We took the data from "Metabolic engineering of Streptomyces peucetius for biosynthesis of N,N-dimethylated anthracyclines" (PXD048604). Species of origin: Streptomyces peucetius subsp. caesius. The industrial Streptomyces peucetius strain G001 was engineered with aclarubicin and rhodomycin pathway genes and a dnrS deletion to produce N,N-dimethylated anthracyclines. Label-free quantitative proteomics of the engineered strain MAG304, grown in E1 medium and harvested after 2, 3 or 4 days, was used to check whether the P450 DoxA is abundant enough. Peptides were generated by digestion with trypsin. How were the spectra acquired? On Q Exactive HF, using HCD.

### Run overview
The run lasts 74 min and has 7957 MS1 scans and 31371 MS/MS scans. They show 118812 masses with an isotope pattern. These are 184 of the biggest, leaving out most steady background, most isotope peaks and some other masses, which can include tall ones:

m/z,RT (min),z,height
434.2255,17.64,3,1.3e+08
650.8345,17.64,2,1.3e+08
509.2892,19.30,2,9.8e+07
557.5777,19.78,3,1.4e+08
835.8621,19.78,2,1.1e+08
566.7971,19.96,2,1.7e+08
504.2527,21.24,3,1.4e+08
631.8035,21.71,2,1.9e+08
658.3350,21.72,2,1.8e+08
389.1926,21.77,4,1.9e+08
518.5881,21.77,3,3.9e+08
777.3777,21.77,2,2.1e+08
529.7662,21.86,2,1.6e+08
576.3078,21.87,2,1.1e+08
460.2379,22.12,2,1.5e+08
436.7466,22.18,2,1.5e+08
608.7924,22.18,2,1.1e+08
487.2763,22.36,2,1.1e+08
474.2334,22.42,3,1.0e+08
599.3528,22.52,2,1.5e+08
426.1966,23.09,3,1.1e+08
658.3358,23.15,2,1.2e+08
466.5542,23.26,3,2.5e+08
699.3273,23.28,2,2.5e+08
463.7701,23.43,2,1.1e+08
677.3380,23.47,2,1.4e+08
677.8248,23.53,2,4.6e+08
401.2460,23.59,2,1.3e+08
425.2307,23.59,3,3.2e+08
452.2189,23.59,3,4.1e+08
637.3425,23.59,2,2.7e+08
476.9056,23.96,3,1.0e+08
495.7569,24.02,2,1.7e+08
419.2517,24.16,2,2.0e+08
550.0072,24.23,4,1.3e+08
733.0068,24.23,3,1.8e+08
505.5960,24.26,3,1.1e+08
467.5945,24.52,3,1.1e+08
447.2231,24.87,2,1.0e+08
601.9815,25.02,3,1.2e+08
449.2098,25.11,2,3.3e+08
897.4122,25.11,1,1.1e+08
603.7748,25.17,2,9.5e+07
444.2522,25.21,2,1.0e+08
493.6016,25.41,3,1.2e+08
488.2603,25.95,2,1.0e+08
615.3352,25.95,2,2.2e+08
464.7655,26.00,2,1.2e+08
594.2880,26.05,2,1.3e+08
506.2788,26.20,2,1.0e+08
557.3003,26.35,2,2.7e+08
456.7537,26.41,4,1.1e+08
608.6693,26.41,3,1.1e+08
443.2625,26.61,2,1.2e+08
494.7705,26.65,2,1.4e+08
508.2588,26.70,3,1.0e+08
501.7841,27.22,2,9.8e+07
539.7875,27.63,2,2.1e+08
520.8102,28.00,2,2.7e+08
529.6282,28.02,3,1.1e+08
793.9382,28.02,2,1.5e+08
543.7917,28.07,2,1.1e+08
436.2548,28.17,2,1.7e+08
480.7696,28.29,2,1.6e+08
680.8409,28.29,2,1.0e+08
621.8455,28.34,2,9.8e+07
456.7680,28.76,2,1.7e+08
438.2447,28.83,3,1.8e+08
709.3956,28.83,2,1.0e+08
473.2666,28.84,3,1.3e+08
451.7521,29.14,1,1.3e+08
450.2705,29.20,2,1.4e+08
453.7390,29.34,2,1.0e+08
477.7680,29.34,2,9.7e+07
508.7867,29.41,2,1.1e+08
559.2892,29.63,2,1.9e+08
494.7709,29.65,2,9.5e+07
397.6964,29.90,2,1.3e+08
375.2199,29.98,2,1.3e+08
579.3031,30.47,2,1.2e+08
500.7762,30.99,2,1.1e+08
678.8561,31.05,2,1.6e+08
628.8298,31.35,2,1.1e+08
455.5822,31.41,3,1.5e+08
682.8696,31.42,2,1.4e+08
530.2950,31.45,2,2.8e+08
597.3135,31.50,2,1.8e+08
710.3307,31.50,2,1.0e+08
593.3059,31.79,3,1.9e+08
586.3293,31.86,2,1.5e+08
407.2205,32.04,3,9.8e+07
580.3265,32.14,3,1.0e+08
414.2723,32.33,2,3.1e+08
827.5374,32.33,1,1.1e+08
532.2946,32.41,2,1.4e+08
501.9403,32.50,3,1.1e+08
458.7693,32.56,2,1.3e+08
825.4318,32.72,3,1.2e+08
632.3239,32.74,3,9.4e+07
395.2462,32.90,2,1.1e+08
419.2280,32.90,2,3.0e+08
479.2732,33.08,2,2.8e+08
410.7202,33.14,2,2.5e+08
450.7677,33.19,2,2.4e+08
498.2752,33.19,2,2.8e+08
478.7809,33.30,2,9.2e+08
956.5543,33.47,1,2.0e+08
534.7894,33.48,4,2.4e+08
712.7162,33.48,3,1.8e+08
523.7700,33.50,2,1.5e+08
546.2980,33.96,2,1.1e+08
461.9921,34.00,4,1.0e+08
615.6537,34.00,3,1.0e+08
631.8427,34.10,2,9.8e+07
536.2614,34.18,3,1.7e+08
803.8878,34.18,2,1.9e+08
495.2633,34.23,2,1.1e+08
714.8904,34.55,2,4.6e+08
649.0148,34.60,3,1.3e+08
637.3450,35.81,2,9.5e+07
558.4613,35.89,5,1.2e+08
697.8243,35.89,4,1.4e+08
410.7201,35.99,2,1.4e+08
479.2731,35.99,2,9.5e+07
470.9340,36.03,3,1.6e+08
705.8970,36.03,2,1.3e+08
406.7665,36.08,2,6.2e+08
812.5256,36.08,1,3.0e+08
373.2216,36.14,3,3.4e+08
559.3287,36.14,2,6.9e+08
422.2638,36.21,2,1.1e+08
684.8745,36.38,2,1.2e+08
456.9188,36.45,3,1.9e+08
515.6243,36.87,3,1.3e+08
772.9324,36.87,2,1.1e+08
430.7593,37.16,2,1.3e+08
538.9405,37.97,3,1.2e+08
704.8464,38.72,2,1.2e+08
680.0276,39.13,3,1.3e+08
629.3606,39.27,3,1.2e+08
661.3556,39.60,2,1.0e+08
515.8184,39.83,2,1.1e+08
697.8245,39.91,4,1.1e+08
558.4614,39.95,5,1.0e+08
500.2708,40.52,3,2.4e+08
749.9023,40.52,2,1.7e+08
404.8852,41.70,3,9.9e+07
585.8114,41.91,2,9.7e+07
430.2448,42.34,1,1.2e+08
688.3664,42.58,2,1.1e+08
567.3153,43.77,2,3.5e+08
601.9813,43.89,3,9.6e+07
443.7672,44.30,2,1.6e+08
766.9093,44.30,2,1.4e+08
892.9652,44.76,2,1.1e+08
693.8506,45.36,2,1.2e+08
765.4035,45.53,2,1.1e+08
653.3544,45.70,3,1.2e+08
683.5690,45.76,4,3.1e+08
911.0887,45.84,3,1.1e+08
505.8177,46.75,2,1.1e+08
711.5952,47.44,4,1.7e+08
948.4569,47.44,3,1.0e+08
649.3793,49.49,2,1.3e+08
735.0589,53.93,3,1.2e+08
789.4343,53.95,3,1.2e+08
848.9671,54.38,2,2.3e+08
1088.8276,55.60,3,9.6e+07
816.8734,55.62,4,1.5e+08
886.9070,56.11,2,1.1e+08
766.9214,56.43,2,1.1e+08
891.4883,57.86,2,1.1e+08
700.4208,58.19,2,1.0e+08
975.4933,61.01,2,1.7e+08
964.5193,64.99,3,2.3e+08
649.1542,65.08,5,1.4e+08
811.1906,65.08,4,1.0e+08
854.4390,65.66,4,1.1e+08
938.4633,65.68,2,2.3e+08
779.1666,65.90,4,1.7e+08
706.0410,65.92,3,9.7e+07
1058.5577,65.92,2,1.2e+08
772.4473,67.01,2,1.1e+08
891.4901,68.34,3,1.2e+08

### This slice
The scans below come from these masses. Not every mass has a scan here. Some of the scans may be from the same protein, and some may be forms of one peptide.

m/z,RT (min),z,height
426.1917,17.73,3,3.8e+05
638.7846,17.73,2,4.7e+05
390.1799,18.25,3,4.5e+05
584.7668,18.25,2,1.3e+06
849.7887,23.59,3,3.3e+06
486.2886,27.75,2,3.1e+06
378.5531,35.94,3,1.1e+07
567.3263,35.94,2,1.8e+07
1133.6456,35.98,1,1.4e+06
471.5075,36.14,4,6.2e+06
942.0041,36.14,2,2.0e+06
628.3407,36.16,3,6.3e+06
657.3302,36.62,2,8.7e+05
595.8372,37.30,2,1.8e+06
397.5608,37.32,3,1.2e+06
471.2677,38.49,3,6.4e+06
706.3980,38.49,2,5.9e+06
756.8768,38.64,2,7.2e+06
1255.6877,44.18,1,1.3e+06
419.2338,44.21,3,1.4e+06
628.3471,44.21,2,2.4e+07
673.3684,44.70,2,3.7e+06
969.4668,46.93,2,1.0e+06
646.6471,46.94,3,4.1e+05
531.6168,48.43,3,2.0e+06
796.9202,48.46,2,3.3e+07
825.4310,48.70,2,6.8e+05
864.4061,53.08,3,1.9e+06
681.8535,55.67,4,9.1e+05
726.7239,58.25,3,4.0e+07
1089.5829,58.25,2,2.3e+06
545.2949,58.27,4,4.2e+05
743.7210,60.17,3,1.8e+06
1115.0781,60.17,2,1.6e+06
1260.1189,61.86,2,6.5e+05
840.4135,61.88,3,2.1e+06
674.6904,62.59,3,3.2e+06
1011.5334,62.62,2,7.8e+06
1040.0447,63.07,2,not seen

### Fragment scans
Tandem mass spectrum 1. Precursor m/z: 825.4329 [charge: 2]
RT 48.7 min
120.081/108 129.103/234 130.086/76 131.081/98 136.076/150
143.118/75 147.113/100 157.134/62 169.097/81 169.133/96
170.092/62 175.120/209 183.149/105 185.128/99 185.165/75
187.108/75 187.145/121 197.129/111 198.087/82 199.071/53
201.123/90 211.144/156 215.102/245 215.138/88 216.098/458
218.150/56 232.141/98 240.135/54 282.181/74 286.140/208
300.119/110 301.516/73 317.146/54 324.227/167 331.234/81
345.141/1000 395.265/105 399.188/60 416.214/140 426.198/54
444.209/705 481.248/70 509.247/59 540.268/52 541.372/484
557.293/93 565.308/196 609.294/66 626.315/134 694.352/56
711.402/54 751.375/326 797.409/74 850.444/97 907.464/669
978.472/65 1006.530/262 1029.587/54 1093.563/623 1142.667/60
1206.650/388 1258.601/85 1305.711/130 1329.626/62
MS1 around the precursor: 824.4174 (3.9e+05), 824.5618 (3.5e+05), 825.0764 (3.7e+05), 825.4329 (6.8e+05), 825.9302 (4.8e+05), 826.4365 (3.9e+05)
Best candidate: (+57.02)-TGEVLSVGVGEGYLGR
Confidence: 70%
Protein: ATP synthase subunit alpha (atpA, A0ABY6IC07), if the peptide is right
Peak labels: 175.12: y1 +R | 232.14: y2 +G | 565.31: y5 +GYL | 694.35: y6 +E | 751.38: y7 +G | 850.44: y8 +V | 907.46: y9 +G | 1006.53: y10 +V | 1093.56: y11 +S | 1206.65: y12 +L | 1305.71: y13 +V | 216.10: b2 +(+57.02)-TG | 345.14: b3 +E | 444.21: b4 +V | 557.29: b5 +L | 198.09: b2-H2O | 426.20: b4-H2O | 626.32: b6-H2O | 131.08: a1 | 317.15: a3 | 416.21: a4 | 169.10: internal-SV-H2O | 187.11: internal-SV | 201.12: internal-LS | 286.14: internal-GEV | 136.08: immonium Y

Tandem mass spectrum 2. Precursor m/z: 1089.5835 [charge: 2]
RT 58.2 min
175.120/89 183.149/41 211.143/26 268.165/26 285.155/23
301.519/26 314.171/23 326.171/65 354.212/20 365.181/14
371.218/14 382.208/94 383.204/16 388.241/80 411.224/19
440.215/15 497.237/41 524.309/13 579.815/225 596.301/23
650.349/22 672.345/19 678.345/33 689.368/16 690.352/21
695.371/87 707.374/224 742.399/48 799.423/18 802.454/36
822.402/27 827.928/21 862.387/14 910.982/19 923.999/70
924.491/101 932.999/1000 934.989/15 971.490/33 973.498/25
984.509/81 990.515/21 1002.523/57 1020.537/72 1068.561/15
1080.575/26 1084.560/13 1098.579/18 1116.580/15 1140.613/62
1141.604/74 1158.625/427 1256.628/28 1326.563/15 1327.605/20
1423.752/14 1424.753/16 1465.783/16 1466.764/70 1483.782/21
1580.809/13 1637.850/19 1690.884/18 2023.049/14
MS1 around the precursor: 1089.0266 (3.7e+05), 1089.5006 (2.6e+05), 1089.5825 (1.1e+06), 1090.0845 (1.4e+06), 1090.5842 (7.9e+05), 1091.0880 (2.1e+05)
Best candidate: VVDPLGNPIDGLGEIATEGRR
Confidence: 99%
Protein: ATP synthase subunit alpha (atpA, A0ABY6IC07)
Peak labels: 175.12: y1 +R | 388.24: y3 +GR | 689.37: y6 +ATE | 802.45: y7 +I | 1158.63: y11 | 579.82: y11²⁺ | 1483.78: y14 +PID | 742.40: y14²⁺ | 799.42: y15²⁺ +N | 827.93: y16²⁺ +G | 933.00: y18²⁺ +PL | 990.52: y19²⁺ +D | 314.17: b3 +VVD | 411.22: b4 +P | 524.31: b5 +L | 695.37: b7 +GN | 1020.54: b10 +PID | 1002.52: b20²⁺ | 371.22: y3-NH3 | 672.35: y6-NH3 | 971.49: y9-NH3 | 1140.61: y11-H2O | 1141.60: y11-NH3 | 1256.63: y12-NH3 | 1465.78: y14-H2O | 1466.76: y14-NH3 | 1580.81: y15-NH3 | 924.00: y18-H2O²⁺ | 924.49: y18-NH3²⁺ | 678.35: b7-NH3 | 1080.58: precursor-H2O²⁺ | 183.15: internal-PL-CO | 211.14: internal-PL | 268.17: internal-PLG | 285.16: internal-LGN | 326.17: internal-DPL | 382.21: internal-PLGN | 440.22: internal-NPID

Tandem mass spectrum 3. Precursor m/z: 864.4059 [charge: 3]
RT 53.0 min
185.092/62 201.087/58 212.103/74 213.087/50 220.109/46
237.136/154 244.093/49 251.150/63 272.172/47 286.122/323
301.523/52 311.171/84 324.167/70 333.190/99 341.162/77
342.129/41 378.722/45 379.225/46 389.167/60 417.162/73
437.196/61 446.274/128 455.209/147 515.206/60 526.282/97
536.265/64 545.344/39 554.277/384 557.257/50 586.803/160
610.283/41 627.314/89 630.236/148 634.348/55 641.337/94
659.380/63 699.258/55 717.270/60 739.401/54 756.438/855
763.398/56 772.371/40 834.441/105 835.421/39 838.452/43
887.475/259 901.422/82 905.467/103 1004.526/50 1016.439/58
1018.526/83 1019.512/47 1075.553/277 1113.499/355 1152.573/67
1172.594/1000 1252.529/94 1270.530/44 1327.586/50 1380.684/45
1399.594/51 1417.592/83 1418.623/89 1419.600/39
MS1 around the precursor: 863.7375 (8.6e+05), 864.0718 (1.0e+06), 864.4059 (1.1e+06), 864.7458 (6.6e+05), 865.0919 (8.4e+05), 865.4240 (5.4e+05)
Best candidate: VHSMVPSSNEDSFPGMMPNVISAR via the M+2 peak
Confidence: 99%
Peak labels: 333.19: y3 +SAR | 446.27: y4 +I | 545.34: y5 +V | 659.38: y6 +N | 756.44: y7 +P | 378.72: y7²⁺ | 887.48: y8 +M | 1018.53: y9 +M | 1075.55: y10 +G | 1172.59: y11 +P | 586.80: y11²⁺ | 237.14: b2 +VH | 324.17: b3 +S | 455.21: b4 +M | 554.28: b5 +V | 1270.53: b12 | 1417.59: b13 +F | 739.40: y7-NH3 | 437.20: b4-H2O | 536.27: b5-H2O | 1252.53: b12-H2O | 1399.59: b13-H2O | 526.28: a5 | 185.09: internal-PS | 212.10: internal-PN | 244.09: internal-NE | 286.12: internal-PGM | 311.17: internal-PNV | 417.16: internal-PGMM | 630.24: internal-PSSNED | 379.23: y7²⁺ isotope

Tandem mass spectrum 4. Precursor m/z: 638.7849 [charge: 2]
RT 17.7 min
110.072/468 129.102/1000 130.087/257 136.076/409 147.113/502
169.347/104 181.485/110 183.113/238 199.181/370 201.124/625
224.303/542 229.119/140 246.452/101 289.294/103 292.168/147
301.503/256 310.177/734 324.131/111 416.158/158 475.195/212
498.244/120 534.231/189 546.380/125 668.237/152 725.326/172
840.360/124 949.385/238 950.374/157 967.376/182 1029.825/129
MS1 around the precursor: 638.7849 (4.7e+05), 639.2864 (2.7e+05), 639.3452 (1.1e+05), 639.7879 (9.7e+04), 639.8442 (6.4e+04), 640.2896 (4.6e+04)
Best candidate: EVAHDHYDYK
Confidence: 99%
Protein: Exodeoxyribonuclease III (OGH68_30720, A0ABY6IEH3)
Peak labels: 147.11: y1 +K | 310.18: y2 +Y | 725.33: y5 +HYD | 840.36: y6 +D | 229.12: b2 +EV | 129.10: y1-H2O | 130.09: y1-NH3 | 292.17: y2-H2O | 534.23: b5-H2O | 949.39: b8-H2O | 475.20: b8-H2O²⁺ | 201.12: a2 | 324.13: internal-AHD | 416.16: internal-DHY | 110.07: immonium H | 136.08: immonium Y

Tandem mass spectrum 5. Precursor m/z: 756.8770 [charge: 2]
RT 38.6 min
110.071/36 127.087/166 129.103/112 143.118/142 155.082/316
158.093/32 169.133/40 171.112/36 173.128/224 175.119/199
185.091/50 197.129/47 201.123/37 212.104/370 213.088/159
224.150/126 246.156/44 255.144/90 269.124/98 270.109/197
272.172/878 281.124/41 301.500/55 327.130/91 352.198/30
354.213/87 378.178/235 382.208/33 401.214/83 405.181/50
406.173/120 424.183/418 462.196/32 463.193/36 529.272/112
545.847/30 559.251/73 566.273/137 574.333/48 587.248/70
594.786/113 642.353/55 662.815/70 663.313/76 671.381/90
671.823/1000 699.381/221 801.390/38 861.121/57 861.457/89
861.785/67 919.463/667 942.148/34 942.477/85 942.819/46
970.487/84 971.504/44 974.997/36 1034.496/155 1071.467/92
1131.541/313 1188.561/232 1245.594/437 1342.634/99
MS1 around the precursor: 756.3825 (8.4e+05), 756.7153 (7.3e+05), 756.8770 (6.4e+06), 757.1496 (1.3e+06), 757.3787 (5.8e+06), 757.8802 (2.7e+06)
Best candidate: GLPGGPDYGGLQEPR
Confidence: 99%
Protein: Exodeoxyribonuclease III (OGH68_30720, A0ABY6IEH3)
Peak labels: 175.12: y1 +R | 272.17: y2 +P | 401.21: y3 +E | 529.27: y4 +Q | 642.35: y5 +L | 699.38: y6 +G | 919.46: y8 +YG | 1034.50: y9 +D | 1131.54: y10 +P | 566.27: y10²⁺ | 1188.56: y11 +G | 594.79: y11²⁺ | 1245.59: y12 +G | 1342.63: y13 +P | 671.82: y13²⁺ | 171.11: b2 +GL | 382.21: b5 +PGG | 158.09: y1-NH3 | 255.14: y2-NH3 | 662.82: y13-H2O²⁺ | 663.31: y13-NH3²⁺ | 143.12: a2 | 354.21: a5 | 127.09: internal-PG-CO | 155.08: internal-PG | 185.09: internal-PD-CO | 212.10: internal-PGG | 213.09: internal-PD | 270.11: internal-GPD | 327.13: internal-GGPD | 424.18: internal-PGGPD | 587.25: internal-PGGPDY

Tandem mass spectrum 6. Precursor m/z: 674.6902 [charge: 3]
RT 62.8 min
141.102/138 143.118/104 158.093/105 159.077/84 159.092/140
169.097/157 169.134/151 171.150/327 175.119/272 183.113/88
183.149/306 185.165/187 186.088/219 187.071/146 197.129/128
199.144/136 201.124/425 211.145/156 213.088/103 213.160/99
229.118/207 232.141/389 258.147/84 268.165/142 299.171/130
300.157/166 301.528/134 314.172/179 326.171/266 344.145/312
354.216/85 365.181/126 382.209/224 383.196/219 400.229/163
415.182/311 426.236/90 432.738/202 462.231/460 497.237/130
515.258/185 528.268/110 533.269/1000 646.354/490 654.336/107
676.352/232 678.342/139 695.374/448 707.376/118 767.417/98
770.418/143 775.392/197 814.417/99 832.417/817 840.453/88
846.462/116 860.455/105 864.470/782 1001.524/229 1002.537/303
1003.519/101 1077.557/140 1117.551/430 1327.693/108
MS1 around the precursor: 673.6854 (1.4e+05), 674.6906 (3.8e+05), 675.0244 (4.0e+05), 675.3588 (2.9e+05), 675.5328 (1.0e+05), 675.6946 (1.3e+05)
Compared with scan 2, this peptide measures about 156.10 Da lighter. The peaks in common include scan 2's b3, b7 and y1. Moved by the same mass: that scan's y3 to 232.14 (y2 here), y6 to 533.27 (y5 here), y7 to 646.35 (y6 here), y14 to 1327.69 (y13 here).
Best candidate: VVDPLGNPIDGLGEIATEGR
Confidence: 99%
Protein: ATP synthase subunit alpha (atpA, A0ABY6IC07)
Peak labels: 175.12: y1 +R | 232.14: y2 +G | 462.23: y4 +TE | 533.27: y5 +A | 646.35: y6 +I | 775.39: y7 +E | 832.42: y8 +G | 1117.55: y11 +DGL | 1327.69: y13 +PI | 199.14: b2 +VV | 314.17: b3 +D | 695.37: b7 | 1077.56: b11 | 158.09: y1-NH3 | 515.26: y5-H2O | 678.34: b7-NH3 | 1003.52: b10-NH3 | 171.15: a2 | 159.08: internal-GE-CO | 183.15: internal-PL-CO | 187.07: internal-GE | 201.12: internal-ID-CO | 211.15: internal-PL | 213.09: internal-DP | 229.12: internal-ID | 268.17: internal-PLG | 300.16: internal-LGE | 326.17: internal-DPL | 382.21: internal-PLGN | 383.20: internal-DPLG

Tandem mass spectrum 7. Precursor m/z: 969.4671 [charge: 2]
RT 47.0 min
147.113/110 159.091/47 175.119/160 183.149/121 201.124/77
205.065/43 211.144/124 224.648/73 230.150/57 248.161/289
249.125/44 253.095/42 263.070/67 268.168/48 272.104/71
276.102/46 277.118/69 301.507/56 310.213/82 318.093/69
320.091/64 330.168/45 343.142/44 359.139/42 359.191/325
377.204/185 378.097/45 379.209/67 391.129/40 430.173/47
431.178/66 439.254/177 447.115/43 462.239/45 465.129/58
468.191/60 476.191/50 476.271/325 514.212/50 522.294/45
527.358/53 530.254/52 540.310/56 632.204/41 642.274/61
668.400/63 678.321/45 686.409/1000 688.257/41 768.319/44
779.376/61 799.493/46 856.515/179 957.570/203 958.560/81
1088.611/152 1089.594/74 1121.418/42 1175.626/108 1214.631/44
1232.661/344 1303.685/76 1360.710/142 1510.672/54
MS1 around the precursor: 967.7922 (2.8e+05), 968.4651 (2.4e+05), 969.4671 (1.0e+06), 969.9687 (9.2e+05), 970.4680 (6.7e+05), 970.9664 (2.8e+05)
Best candidate: LSDDM(+15.99)GAGSMTGLPIVETK
Confidence: 99%
Protein: ATP synthase subunit alpha (atpA, A0ABY6IC07)
Peak labels: 147.11: y1 +K | 248.16: y2 +T | 377.20: y3 +E | 476.27: y4 +V | 686.41: y6 +PI | 799.49: y7 +L | 856.52: y8 +G | 957.57: y9 +T | 1088.61: y10 +M | 1175.63: y11 +S | 1232.66: y12 +G | 1303.69: y13 +A | 1360.71: y14 +G | 201.12: b2 +LS | 431.18: b4 +DD | 230.15: y2-H2O | 359.19: y3-H2O | 668.40: y6-H2O | 514.21: b5-CH4SO | 642.27: b7-CH4SO | 688.26: b7-H2O | 1121.42: b12-H2O | 183.15: internal-LP-CO | 205.07: internal-M(+15.99)G | 211.14: internal-LP | 263.07: internal-DM(+15.99) | 268.17: internal-GLP | 276.10: internal-M(+15.99)GA | 310.21: internal-PIV | 318.09: internal-SDD | 320.09: internal-DM(+15.99)G | 330.17: internal-VET | 378.10: internal-DDM(+15.99) | 391.13: internal-DM(+15.99)GA | 439.25: internal-PIVE | 465.13: internal-SDDM(+15.99)

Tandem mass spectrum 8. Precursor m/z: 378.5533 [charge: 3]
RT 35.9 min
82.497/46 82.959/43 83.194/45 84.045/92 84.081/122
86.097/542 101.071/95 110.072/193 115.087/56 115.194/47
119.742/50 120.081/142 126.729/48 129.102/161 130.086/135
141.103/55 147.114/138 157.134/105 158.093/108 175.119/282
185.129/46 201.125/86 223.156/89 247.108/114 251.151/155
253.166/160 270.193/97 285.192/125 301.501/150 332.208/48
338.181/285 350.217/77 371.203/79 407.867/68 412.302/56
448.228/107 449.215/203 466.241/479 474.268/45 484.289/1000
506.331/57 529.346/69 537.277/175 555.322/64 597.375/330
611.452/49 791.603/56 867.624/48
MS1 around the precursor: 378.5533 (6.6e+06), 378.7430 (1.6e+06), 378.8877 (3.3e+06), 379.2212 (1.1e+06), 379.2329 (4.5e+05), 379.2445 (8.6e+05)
Best candidate: LRVDLAQYR
Confidence: 99%
Protein: ATP synthase subunit alpha (atpA, A0ABY6IC07)
Peak labels: 175.12: y1 +R | 338.18: y2 +Y | 466.24: y3 +Q | 537.28: y4 +A | 270.19: b2 +LR | 484.29: b4 +VD | 597.38: b5 +L | 158.09: y1-NH3 | 448.23: y3-H2O | 449.22: y3-NH3 | 253.17: b2-NH3 | 157.13: internal-LA-CO | 185.13: internal-LA | 371.20: internal-RVD | 84.05: immonium Q-NH3 | 86.10: immonium L/I | 101.07: immonium Q

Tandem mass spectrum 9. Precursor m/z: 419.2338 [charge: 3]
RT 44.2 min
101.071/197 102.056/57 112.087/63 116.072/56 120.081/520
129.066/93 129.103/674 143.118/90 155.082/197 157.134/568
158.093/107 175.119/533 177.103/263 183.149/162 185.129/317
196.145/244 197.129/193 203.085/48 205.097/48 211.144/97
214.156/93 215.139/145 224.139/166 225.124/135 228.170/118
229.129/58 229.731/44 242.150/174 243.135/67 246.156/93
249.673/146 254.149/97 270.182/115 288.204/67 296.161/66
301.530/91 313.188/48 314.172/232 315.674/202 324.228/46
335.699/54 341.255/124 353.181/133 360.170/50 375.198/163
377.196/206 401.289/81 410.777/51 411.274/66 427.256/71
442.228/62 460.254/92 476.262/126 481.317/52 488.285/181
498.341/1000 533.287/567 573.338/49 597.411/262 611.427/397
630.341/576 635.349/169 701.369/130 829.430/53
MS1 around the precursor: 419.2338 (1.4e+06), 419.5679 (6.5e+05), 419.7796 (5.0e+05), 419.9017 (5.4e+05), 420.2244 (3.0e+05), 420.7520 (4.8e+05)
Best candidate: ALELQAPGVMAR
Confidence: 99%
Protein: ATP synthase subunit alpha (atpA, A0ABY6IC07)
Peak labels: 175.12: y1 +R | 246.16: y2 +A | 377.20: y3 +M | 476.26: y4 +V | 533.29: y5 +G | 630.34: y6 +P | 315.67: y6²⁺ | 701.37: y7 +A | 829.43: y8 +Q | 185.13: b2 +AL | 314.17: b3 +E | 427.26: b4 +L | 158.09: y1-NH3 | 229.13: y2-NH3 | 360.17: y3-NH3 | 296.16: b3-H2O | 157.13: a2 | 254.15: internal-PGV | 313.19: internal-LQA | 442.23: internal-ELQA | 101.07: immonium Q | 102.06: immonium E | 112.09: immonium R-NH3

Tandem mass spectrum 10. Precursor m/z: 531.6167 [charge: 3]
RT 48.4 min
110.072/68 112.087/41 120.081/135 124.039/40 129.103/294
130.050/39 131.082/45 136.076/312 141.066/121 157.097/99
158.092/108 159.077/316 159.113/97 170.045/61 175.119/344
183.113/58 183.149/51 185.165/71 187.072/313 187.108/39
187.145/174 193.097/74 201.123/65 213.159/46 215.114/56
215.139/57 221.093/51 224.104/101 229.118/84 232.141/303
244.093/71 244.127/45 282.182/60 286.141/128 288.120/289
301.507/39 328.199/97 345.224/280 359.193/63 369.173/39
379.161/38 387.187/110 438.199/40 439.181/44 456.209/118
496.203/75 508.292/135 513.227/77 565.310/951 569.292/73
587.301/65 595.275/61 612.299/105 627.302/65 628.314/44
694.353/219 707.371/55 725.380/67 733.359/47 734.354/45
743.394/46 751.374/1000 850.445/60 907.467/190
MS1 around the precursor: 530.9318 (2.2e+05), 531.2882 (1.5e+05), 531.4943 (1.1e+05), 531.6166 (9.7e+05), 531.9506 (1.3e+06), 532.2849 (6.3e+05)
Best candidate: TGEVLSVGVGEGYLGR
Confidence: 99%
Protein: ATP synthase subunit alpha (atpA, A0ABY6IC07)
Peak labels: 175.12: y1 +R | 232.14: y2 +G | 345.22: y3 +L | 508.29: y4 +Y | 565.31: y5 +G | 694.35: y6 +E | 751.37: y7 +G | 850.45: y8 +V | 907.47: y9 +G | 159.08: b2 +TG | 288.12: b3 +E | 387.19: b4 +V | 587.30: b6 +LS | 743.39: b8 +VG | 158.09: y1-NH3 | 215.11: y2-NH3 | 328.20: y3-NH3 | 733.36: y7-H2O | 734.35: y7-NH3 | 141.07: b2-H2O | 369.17: b4-H2O | 569.29: b6-H2O | 725.38: b8-H2O | 131.08: a2 | 359.19: a4 | 129.10: internal-VG-CO | 157.10: internal-VG | 159.11: internal-SV-CO | 183.11: internal-LS-H2O | 185.17: internal-VL-CO | 187.07: internal-GE | 187.11: internal-SV | 193.10: internal-GY-CO | 201.12: internal-LS | 213.16: internal-VL | 221.09: internal-GY | 229.12: internal-EV | 244.09: internal-GEG | 244.13: internal-SVG | 286.14: internal-GEV | 112.09: immonium R-NH3 | 136.08: immonium Y

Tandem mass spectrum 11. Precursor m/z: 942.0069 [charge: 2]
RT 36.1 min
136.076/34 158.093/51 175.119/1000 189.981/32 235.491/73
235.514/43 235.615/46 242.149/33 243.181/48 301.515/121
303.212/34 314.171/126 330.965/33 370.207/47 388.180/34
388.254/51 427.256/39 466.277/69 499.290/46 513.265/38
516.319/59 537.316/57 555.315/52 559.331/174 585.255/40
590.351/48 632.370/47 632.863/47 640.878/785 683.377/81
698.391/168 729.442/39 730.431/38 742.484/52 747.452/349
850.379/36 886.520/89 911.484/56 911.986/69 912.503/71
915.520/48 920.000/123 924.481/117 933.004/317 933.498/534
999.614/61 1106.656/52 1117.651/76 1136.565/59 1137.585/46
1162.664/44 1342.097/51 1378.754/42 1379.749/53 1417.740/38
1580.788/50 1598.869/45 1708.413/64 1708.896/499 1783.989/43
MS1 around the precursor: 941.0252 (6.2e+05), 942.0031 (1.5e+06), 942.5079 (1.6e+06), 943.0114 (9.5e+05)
Best candidate: IGTSEDTYIRPLAYKR
Confidence: 99%
Peak labels: 175.12: y1 +R | 303.21: y2 +K | 466.28: y3 +Y | 537.32: y4 +A | 747.45: y6 +PL | 590.35: y9²⁺ +YIR | 640.88: y10²⁺ +T | 698.39: y11²⁺ +D | 1136.57: b10 | 1417.74: b13 +PLA | 1580.79: b14 +Y | 1708.90: b15 +K | 158.09: y1-NH3 | 730.43: y6-NH3 | 886.52: y7-NH3 | 999.61: y8-NH3 | 1162.66: y9-NH3 | 632.37: y10-NH3²⁺ | 1378.75: y11-NH3 | 585.26: b6-H2O | 933.00: precursor-H2O²⁺ | 933.50: precursor-NH3²⁺ | 136.08: immonium Y | 1379.75: y11-NH3 isotope

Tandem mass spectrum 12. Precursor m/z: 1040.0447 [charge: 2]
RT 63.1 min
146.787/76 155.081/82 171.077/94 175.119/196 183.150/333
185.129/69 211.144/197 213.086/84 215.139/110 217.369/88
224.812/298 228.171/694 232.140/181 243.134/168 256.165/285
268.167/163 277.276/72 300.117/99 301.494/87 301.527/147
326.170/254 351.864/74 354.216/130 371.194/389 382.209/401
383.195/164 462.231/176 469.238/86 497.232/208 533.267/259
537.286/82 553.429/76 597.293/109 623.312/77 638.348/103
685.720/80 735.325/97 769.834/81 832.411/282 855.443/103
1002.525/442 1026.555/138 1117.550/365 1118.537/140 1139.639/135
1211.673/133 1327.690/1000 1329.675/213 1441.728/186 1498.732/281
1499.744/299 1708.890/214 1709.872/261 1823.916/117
Compared with scan 6, this peptide measures about 57.03 Da heavier. Recurring here: scan 6's y1, y2, y4, y5, y8, y11 and y13. Moved by the same mass: that scan's b2 to 256.17, b3 to 371.19.
Best candidate: (+57.02)-VVDPLGNPIDGLGEIATEGR
Confidence: 65%
Protein: ATP synthase subunit alpha (atpA, A0ABY6IC07), if the peptide is right
Peak labels: 175.12: y1 +R | 232.14: y2 +G | 462.23: y4 +TE | 533.27: y5 +A | 832.41: y8 +GEI | 1002.53: y10 +GL | 1117.55: y11 +D | 1327.69: y13 +PI | 1441.73: y14 +N | 1708.89: y17 +PLG | 1823.92: y18 +D | 256.17: b2 +(+57.02)-VV | 371.19: b3 +D | 638.35: b6 +PLG | 228.17: a2 | 183.15: internal-PL-CO | 185.13: internal-IA | 211.14: internal-PL | 213.09: internal-DP | 215.14: internal-EI-CO | 243.13: internal-EI | 268.17: internal-PLG | 326.17: internal-DPL | 382.21: internal-PLGN | 383.20: internal-DPLG

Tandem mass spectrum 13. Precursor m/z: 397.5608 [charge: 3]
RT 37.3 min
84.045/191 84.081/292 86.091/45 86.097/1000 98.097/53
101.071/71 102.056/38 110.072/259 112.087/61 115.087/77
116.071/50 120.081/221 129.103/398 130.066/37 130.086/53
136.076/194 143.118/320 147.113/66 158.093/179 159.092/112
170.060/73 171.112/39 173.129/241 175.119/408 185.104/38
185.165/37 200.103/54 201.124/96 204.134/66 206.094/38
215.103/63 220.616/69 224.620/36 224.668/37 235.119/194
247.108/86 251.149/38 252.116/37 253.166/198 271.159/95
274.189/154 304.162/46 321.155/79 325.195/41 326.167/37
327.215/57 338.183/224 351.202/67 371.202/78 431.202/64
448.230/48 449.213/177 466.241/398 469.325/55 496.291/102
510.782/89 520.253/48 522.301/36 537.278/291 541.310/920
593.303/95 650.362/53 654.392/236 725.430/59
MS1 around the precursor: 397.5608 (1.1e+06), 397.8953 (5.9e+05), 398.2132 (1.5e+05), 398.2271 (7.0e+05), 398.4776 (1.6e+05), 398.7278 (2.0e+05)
Against scan 8, this peptide measures about 57.02 Da heavier. The peaks in common include that scan's y1, y2, y3 and y4. Shifted by that mass: scan 8's b2 to 327.22, b4 to 541.31, b5 to 654.39.
Best candidate: (+57.02)-LRVDLAQYR
Confidence: 85%
Protein: ATP synthase subunit alpha (atpA, A0ABY6IC07)
Peak labels: 175.12: y1 +R | 338.18: y2 +Y | 466.24: y3 +Q | 537.28: y4 +A | 650.36: y5 +L | 510.78: y8²⁺ +RVD | 171.11: b1 +(+57.02)-L | 327.22: b2 +R | 541.31: b4 +VD | 271.16: b4²⁺ | 654.39: b5 +L | 725.43: b6 +A | 158.09: y1-NH3 | 321.16: y2-NH3 | 448.23: y3-H2O | 449.21: y3-NH3 | 520.25: y4-NH3 | 143.12: a1 | 200.10: internal-AQ | 215.10: internal-VD | 371.20: internal-RVD | 84.05: immonium Q-NH3 | 86.10: immonium L/I | 101.07: immonium Q | 112.09: immonium R-NH3 | 136.08: immonium Y

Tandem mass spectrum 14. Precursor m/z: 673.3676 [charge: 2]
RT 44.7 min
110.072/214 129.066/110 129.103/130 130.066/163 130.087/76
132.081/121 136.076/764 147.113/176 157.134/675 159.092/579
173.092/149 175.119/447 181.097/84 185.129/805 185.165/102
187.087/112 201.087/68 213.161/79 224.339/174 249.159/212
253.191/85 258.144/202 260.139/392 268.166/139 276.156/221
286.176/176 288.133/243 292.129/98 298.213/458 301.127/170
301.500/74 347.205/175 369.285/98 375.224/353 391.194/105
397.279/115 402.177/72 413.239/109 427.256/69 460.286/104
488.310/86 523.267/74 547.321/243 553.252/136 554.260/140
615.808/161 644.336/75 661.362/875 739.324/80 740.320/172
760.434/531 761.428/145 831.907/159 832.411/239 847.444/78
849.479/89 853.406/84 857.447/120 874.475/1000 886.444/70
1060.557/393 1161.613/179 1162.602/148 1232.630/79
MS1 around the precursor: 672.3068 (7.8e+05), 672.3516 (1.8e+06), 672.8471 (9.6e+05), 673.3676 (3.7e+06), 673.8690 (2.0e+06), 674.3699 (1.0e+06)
Best candidate: IATWNVNSITAR
Confidence: 99%
Protein: Exodeoxyribonuclease III (OGH68_30720, A0ABY6IEH3)
Peak labels: 175.12: y1 +R | 347.21: y3 +TA | 460.29: y4 +I | 547.32: y5 +S | 661.36: y6 +N | 760.43: y7 +V | 874.48: y8 +N | 1060.56: y9 +W | 1161.61: y10 +T | 1232.63: y11 +A | 185.13: b2 +IA | 286.18: b3 +T | 886.44: b8 | 644.34: y6-NH3 | 857.45: y8-NH3 | 268.17: b3-H2O | 157.13: a2 | 173.09: internal-AT | 260.14: internal-TW-CO | 288.13: internal-TW | 402.18: internal-TWN | 159.09: immonium W

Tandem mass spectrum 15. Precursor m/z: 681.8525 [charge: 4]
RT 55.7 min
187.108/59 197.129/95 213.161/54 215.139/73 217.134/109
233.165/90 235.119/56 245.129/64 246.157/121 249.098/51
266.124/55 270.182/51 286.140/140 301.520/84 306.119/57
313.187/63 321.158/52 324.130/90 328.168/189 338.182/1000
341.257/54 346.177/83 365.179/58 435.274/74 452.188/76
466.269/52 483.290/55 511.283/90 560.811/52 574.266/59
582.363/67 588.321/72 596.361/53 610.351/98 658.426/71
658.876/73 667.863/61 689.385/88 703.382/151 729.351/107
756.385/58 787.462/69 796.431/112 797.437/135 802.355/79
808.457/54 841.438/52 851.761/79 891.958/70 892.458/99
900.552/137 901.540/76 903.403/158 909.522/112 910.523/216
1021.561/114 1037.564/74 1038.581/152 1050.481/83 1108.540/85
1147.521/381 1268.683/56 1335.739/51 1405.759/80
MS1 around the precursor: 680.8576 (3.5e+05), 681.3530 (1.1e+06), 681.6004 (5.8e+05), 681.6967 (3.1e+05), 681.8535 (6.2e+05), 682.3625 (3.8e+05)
Best candidate: GLADVVPRPLKYEHPFTYWDYR via the M+2 peak
Confidence: 90%
Protein: Exodeoxyribonuclease III (OGH68_30720, A0ABY6IEH3)
Peak labels: 338.18: y2 +YR | 802.36: y5 +YWD | 903.40: y6 +T | 1050.48: y7 +F | 1147.52: y8 +P | 574.27: y8²⁺ | 756.39: y17³⁺ | 808.46: b8 | 321.16: y2-NH3 | 286.14: internal-ADV | 328.17: internal-PFT-H2O | 346.18: internal-PFT

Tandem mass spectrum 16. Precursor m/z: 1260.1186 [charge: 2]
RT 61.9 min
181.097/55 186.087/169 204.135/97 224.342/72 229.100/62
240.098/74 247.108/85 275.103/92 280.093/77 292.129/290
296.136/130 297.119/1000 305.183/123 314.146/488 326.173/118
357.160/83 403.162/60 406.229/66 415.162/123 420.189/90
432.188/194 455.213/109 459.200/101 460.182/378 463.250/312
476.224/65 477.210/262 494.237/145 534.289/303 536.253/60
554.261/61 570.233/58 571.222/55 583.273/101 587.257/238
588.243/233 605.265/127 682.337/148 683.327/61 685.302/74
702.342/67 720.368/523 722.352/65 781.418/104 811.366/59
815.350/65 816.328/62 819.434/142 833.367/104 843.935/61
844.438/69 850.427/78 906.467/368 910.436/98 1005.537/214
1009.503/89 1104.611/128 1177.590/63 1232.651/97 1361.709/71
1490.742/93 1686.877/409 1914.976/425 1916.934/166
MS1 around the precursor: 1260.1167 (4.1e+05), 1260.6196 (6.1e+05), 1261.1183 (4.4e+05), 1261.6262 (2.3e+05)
Best candidate: QGQYQPMPVEEQVVSVWAGTTGK
Confidence: 99%
Protein: ATP synthase subunit alpha (atpA, A0ABY6IC07)
Peak labels: 204.14: y2 +GK | 305.18: y3 +T | 406.23: y4 +T | 463.25: y5 +G | 534.29: y6 +A | 720.37: y7 +W | 819.43: y8 +V | 906.47: y9 +S | 1005.54: y10 +V | 1104.61: y11 +V | 1232.65: y12 +Q | 1361.71: y13 +E | 1490.74: y14 +E | 1686.88: y16 +PV | 843.94: y16²⁺ | 1914.98: y18 +PM | 186.09: b2 +QG | 314.15: b3 +Q | 477.21: b4 +Y | 605.27: b5 +Q | 833.37: b7 +PM | 296.14: b3-H2O | 297.12: b3-NH3 | 459.20: b4-H2O | 460.18: b4-NH3 | 587.26: b5-H2O | 588.24: b5-NH3 | 685.30: b6-NH3 | 815.35: b7-H2O | 816.33: b7-NH3 | 229.10: internal-PM | 292.13: internal-QY | 326.17: internal-PVE | 357.16: internal-QPM | 420.19: internal-QYQ | 455.21: internal-PVEE | 554.26: internal-PMPVE | 583.27: internal-PVEEQ | 682.34: internal-PVEEQV | 844.44: y16²⁺ isotope

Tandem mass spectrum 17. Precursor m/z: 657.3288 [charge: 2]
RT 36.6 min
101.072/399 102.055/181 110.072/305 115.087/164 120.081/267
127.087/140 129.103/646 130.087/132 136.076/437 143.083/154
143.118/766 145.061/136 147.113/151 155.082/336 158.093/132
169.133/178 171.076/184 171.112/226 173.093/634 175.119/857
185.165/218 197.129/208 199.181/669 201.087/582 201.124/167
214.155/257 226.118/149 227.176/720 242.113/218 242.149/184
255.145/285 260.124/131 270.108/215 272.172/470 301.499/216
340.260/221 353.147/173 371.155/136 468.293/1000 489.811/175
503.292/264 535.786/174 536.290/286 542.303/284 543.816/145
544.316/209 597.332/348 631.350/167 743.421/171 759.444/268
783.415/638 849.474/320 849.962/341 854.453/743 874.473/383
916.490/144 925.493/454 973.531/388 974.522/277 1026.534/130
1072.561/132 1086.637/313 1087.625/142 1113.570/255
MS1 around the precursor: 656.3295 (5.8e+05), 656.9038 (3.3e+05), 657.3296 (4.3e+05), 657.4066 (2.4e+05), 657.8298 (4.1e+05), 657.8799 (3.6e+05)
Best candidate: AESTAAWEPVPR
Confidence: 99%
Peak labels: 175.12: y1 +R | 272.17: y2 +P | 468.29: y4 +PV | 597.33: y5 +E | 783.42: y6 +W | 854.45: y7 +A | 925.49: y8 +A | 1026.53: y9 +T | 1113.57: y10 +S | 201.09: b2 +AE | 158.09: y1-NH3 | 255.15: y2-NH3 | 270.11: b3-H2O | 371.16: b4-H2O | 173.09: a2 | 260.12: a3 | 102.06: immonium E

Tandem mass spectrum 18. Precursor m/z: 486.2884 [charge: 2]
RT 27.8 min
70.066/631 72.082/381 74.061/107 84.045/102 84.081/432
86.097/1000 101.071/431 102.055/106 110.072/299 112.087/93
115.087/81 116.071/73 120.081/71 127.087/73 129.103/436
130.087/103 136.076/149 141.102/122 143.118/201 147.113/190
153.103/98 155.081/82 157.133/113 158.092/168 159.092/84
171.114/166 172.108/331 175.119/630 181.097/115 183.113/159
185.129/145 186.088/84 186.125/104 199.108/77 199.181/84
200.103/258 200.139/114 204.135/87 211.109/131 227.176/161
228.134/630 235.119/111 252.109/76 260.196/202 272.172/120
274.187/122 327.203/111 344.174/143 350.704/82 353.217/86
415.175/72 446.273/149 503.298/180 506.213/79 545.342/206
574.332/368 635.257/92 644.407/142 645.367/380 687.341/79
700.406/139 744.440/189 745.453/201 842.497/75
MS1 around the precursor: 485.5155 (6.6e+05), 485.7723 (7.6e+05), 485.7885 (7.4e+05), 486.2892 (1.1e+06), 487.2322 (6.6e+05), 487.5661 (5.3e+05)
Best candidate: LNVAAGTAVR
Confidence: 99%
Peak labels: 175.12: y1 +R | 274.19: y2 +V | 446.27: y4 +TA | 503.30: y5 +G | 574.33: y6 +A | 645.37: y7 +A | 744.44: y8 +V | 228.13: b2 +LN | 327.20: b3 +V | 158.09: y1-NH3 | 211.11: b2-NH3 | 200.14: a2 | 200.10: internal-AAG | 72.08: immonium V | 74.06: immonium T | 86.10: immonium L/I | 112.09: immonium R-NH3

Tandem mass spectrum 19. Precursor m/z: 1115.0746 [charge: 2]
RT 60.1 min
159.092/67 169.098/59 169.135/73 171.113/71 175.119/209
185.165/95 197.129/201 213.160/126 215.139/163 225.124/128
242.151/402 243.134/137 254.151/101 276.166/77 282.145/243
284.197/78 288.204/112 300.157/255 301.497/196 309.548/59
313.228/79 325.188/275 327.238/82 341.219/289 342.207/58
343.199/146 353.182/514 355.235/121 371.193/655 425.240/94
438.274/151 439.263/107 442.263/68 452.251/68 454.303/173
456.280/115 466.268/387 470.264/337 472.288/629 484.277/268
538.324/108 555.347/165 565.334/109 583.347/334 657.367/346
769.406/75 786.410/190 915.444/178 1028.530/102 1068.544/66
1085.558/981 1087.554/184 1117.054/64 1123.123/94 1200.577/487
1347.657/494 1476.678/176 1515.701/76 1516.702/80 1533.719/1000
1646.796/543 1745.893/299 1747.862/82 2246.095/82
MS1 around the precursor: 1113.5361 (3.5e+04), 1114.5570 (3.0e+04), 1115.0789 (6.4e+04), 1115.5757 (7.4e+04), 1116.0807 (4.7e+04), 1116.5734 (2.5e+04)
Best candidate: EIGAIVLGEFN(+0.98)GIEEGQPVTR
Confidence: 99%
Protein: ATP synthase subunit alpha (atpA, A0ABY6IC07)
Peak labels: 175.12: y1 +R | 276.17: y2 +T | 472.29: y4 +PV | 657.37: y6 +GQ | 786.41: y7 +E | 915.44: y8 +E | 1028.53: y9 +I | 1085.56: y10 +G | 1200.58: y11 +N(+0.98) | 1347.66: y12 +F | 1476.68: y13 +E | 1533.72: y14 +G | 1646.80: y15 +L | 1745.89: y16 +V | 243.13: b2 +EI | 300.16: b3 +G | 371.19: b4 +A | 484.28: b5 +I | 583.35: b6 +V | 1068.54: y10-NH3 | 1515.70: y14-H2O | 1516.70: y14-NH3 | 225.12: b2-H2O | 282.15: b3-H2O | 353.18: b4-H2O | 466.27: b5-H2O | 565.33: b6-H2O | 215.14: a2 | 343.20: a4 | 456.28: a5 | 555.35: a6 | 169.14: internal-PV-CO | 171.11: internal-IG | 185.17: internal-IV-CO | 197.13: internal-PV | 213.16: internal-IV | 242.15: internal-IGA | 284.20: internal-AIV | 325.19: internal-QPV | 341.22: internal-GAIV | 355.24: internal-IGAI

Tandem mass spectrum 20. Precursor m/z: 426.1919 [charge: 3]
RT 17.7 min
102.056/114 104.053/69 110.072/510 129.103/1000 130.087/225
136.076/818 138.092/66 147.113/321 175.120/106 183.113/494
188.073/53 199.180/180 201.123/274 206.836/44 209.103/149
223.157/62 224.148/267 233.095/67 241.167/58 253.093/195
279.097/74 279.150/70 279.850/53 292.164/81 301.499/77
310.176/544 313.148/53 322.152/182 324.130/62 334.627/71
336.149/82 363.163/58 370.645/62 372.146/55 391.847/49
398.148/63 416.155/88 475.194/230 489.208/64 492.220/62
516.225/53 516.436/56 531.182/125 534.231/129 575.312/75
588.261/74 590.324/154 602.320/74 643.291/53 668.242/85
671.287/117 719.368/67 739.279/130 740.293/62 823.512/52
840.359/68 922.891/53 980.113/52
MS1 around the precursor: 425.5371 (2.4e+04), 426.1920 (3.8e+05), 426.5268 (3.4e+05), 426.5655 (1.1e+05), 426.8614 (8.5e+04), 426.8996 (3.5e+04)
The same neutral mass as scan 4, in a different charge state and at about the same time. Shared peaks include scan 4's y1, y2 and y6.
Best candidate: EVAHDHYDYK
Confidence: 99%
Protein: Exodeoxyribonuclease III (OGH68_30720, A0ABY6IEH3)
Peak labels: 147.11: y1 +K | 310.18: y2 +Y | 588.26: y4 +YD | 363.16: y5²⁺ +H | 840.36: y6 +D | 489.21: y7²⁺ +H | 129.10: y1-H2O | 130.09: y1-NH3 | 292.16: y2-H2O | 534.23: b5-H2O | 671.29: b6-H2O | 336.15: b6-H2O²⁺ | 475.19: b8-H2O²⁺ | 102.06: a1 | 201.12: a2 | 209.10: internal-AH | 253.09: internal-HD | 279.10: internal-YD | 324.13: internal-AHD | 416.16: internal-DHY | 531.18: internal-DHYD | 110.07: immonium H | 136.08: immonium Y

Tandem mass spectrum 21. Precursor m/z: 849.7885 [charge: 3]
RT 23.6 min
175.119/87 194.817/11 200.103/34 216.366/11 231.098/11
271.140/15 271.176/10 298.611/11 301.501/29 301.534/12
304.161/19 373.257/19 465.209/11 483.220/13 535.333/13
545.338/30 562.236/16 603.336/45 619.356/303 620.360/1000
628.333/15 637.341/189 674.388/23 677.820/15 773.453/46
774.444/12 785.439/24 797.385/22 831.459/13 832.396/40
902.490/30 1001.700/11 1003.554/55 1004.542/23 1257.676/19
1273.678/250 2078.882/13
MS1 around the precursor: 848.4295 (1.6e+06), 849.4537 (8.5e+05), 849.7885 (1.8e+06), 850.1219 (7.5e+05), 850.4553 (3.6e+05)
Best candidate: not identified

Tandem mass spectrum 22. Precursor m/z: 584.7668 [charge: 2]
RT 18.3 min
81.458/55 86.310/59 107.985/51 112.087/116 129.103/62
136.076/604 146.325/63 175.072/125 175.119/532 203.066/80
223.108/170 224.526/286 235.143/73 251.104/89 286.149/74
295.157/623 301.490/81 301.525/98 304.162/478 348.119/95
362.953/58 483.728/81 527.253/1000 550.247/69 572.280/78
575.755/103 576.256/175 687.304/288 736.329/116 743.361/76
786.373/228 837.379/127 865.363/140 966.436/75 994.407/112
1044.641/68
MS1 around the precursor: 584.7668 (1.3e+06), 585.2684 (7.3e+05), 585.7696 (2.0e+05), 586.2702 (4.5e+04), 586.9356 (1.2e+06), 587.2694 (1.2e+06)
Best candidate: DSYVDREER
Confidence: 98%
Protein: Exodeoxyribonuclease III (OGH68_30720, A0ABY6IEH3)
Peak labels: 175.12: y1 +R | 304.16: y2 +E | 295.16: y4²⁺ +RE | 483.73: y7²⁺ +YVD | 527.25: y8²⁺ +S | 203.07: b2 +DS | 736.33: b6 | 865.36: b7 +E | 994.41: b8 +E | 286.15: y2-H2O | 572.28: y4-NH3 | 687.30: y5-NH3 | 786.37: y6-NH3 | 348.12: b3-H2O | 175.07: a2 | 837.38: a7 | 575.76: precursor-H2O²⁺ | 576.26: precursor-NH3²⁺ | 223.11: internal-SY-CO | 251.10: internal-SY | 112.09: immonium R-NH3 | 136.08: immonium Y

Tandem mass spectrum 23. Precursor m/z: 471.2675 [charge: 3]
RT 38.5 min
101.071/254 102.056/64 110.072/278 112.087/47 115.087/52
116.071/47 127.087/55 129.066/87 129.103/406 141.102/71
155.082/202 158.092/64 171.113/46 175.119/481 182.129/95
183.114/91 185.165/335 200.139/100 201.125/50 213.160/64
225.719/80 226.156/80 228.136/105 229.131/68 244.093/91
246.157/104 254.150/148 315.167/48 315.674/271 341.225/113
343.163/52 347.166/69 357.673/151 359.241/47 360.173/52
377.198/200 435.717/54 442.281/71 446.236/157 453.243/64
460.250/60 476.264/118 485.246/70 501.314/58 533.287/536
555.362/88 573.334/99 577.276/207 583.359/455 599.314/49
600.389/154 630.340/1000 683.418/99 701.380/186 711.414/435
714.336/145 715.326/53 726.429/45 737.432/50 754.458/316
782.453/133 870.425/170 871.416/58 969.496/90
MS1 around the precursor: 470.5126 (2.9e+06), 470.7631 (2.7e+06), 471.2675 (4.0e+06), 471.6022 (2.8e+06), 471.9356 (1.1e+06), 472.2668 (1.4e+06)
Against scan 9, this peptide measures about 156.10 Da heavier. Recurring here: that scan's y1, y2, y3, y4, y5, y6, y6²⁺ and y7. Shifted by that mass: scan 9's b4 to 583.36 (b5 here).
Best candidate: RALELQAPGVMAR
Confidence: 99%
Protein: ATP synthase subunit alpha (atpA, A0ABY6IC07)
Peak labels: 175.12: y1 +R | 246.16: y2 +A | 377.20: y3 +M | 476.26: y4 +V | 533.29: y5 +G | 630.34: y6 +P | 315.67: y6²⁺ | 701.38: y7 +A | 583.36: b5 | 711.41: b6 +Q | 782.45: b7 +A | 158.09: y1-NH3 | 229.13: y2-NH3 | 360.17: y3-NH3 | 453.24: b4-NH3 | 460.25: b9-NH3²⁺ | 555.36: a5 | 683.42: a6 | 754.46: a7 | 127.09: internal-PG-CO | 155.08: internal-PG | 254.15: internal-PGV | 101.07: immonium Q | 102.06: immonium E | 112.09: immonium R-NH3

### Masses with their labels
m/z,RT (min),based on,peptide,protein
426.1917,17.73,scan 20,EVAHDHYDYK,Exodeoxyribonuclease III (A0ABY6IEH3)
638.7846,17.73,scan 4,EVAHDHYDYK,Exodeoxyribonuclease III (A0ABY6IEH3)
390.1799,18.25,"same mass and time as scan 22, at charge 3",DSYVDREER,Exodeoxyribonuclease III (A0ABY6IEH3)
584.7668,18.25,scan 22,DSYVDREER,Exodeoxyribonuclease III (A0ABY6IEH3)
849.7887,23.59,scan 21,unknown,-
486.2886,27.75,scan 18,LNVAAGTAVR,-
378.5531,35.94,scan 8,LRVDLAQYR,atpA
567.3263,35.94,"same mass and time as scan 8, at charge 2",LRVDLAQYR,atpA
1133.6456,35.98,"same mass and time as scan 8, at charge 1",LRVDLAQYR,atpA
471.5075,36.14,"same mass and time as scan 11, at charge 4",IGTSEDTYIRPLAYKR,-
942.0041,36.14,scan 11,IGTSEDTYIRPLAYKR,-
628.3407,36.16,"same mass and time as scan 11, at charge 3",IGTSEDTYIRPLAYKR,-
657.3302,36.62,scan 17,AESTAAWEPVPR,-
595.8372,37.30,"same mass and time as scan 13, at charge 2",(+57.02)-LRVDLAQYR,atpA
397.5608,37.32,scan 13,(+57.02)-LRVDLAQYR,atpA
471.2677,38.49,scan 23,RALELQAPGVMAR,atpA
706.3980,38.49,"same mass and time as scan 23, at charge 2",RALELQAPGVMAR,atpA
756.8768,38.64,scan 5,GLPGGPDYGGLQEPR,Exodeoxyribonuclease III (A0ABY6IEH3)
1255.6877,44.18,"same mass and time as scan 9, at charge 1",ALELQAPGVMAR,atpA
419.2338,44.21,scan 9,ALELQAPGVMAR,atpA
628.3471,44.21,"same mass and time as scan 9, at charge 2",ALELQAPGVMAR,atpA
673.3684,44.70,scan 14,IATWNVNSITAR,Exodeoxyribonuclease III (A0ABY6IEH3)
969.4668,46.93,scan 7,LSDDM(+15.99)GAGSMTGLPIVETK,atpA
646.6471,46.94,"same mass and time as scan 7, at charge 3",LSDDM(+15.99)GAGSMTGLPIVETK,atpA
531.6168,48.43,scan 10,TGEVLSVGVGEGYLGR,atpA
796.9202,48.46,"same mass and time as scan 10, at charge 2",TGEVLSVGVGEGYLGR,atpA
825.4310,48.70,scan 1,(+57.02)-TGEVLSVGVGEGYLGR (uncertain),"atpA, if the peptide is right"
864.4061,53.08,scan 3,VHSMVPSSNEDSFPGMMPNVISAR via the M+2 peak,-
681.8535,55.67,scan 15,GLADVVPRPLKYEHPFTYWDYR via the M+2 peak,Exodeoxyribonuclease III (A0ABY6IEH3)
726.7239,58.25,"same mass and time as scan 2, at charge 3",VVDPLGNPIDGLGEIATEGRR,atpA
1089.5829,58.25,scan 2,VVDPLGNPIDGLGEIATEGRR,atpA
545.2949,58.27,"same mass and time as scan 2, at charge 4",VVDPLGNPIDGLGEIATEGRR,atpA
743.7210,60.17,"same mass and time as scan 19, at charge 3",EIGAIVLGEFN(+0.98)GIEEGQPVTR,atpA
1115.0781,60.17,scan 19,EIGAIVLGEFN(+0.98)GIEEGQPVTR,atpA
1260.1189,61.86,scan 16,QGQYQPMPVEEQVVSVWAGTTGK,atpA
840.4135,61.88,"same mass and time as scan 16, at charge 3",QGQYQPMPVEEQVVSVWAGTTGK,atpA
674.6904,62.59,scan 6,VVDPLGNPIDGLGEIATEGR,atpA
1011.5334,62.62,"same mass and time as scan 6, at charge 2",VVDPLGNPIDGLGEIATEGR,atpA
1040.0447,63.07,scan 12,(+57.02)-VVDPLGNPIDGLGEIATEGR (uncertain),"atpA, if the peptide is right"

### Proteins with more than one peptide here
- Scans 2, 6, 7, 8, 9, 10, 13, 16, 19 and 23: 9 peptides of ATP synthase subunit alpha (atpA, A0ABY6IC07). These scans cover residues 74-143, 316-334, 394-402 and 434-456 of its 530 residues. Scans 1 and 12 may belong here too.
- Scans 4, 5, 14, 15, 20 and 22: 5 peptides of Exodeoxyribonuclease III (OGH68_30720, A0ABY6IEH3). These scans cover residues 3-14, 79-93, 114-123, 186-207 and 234-242 of its 259 residues.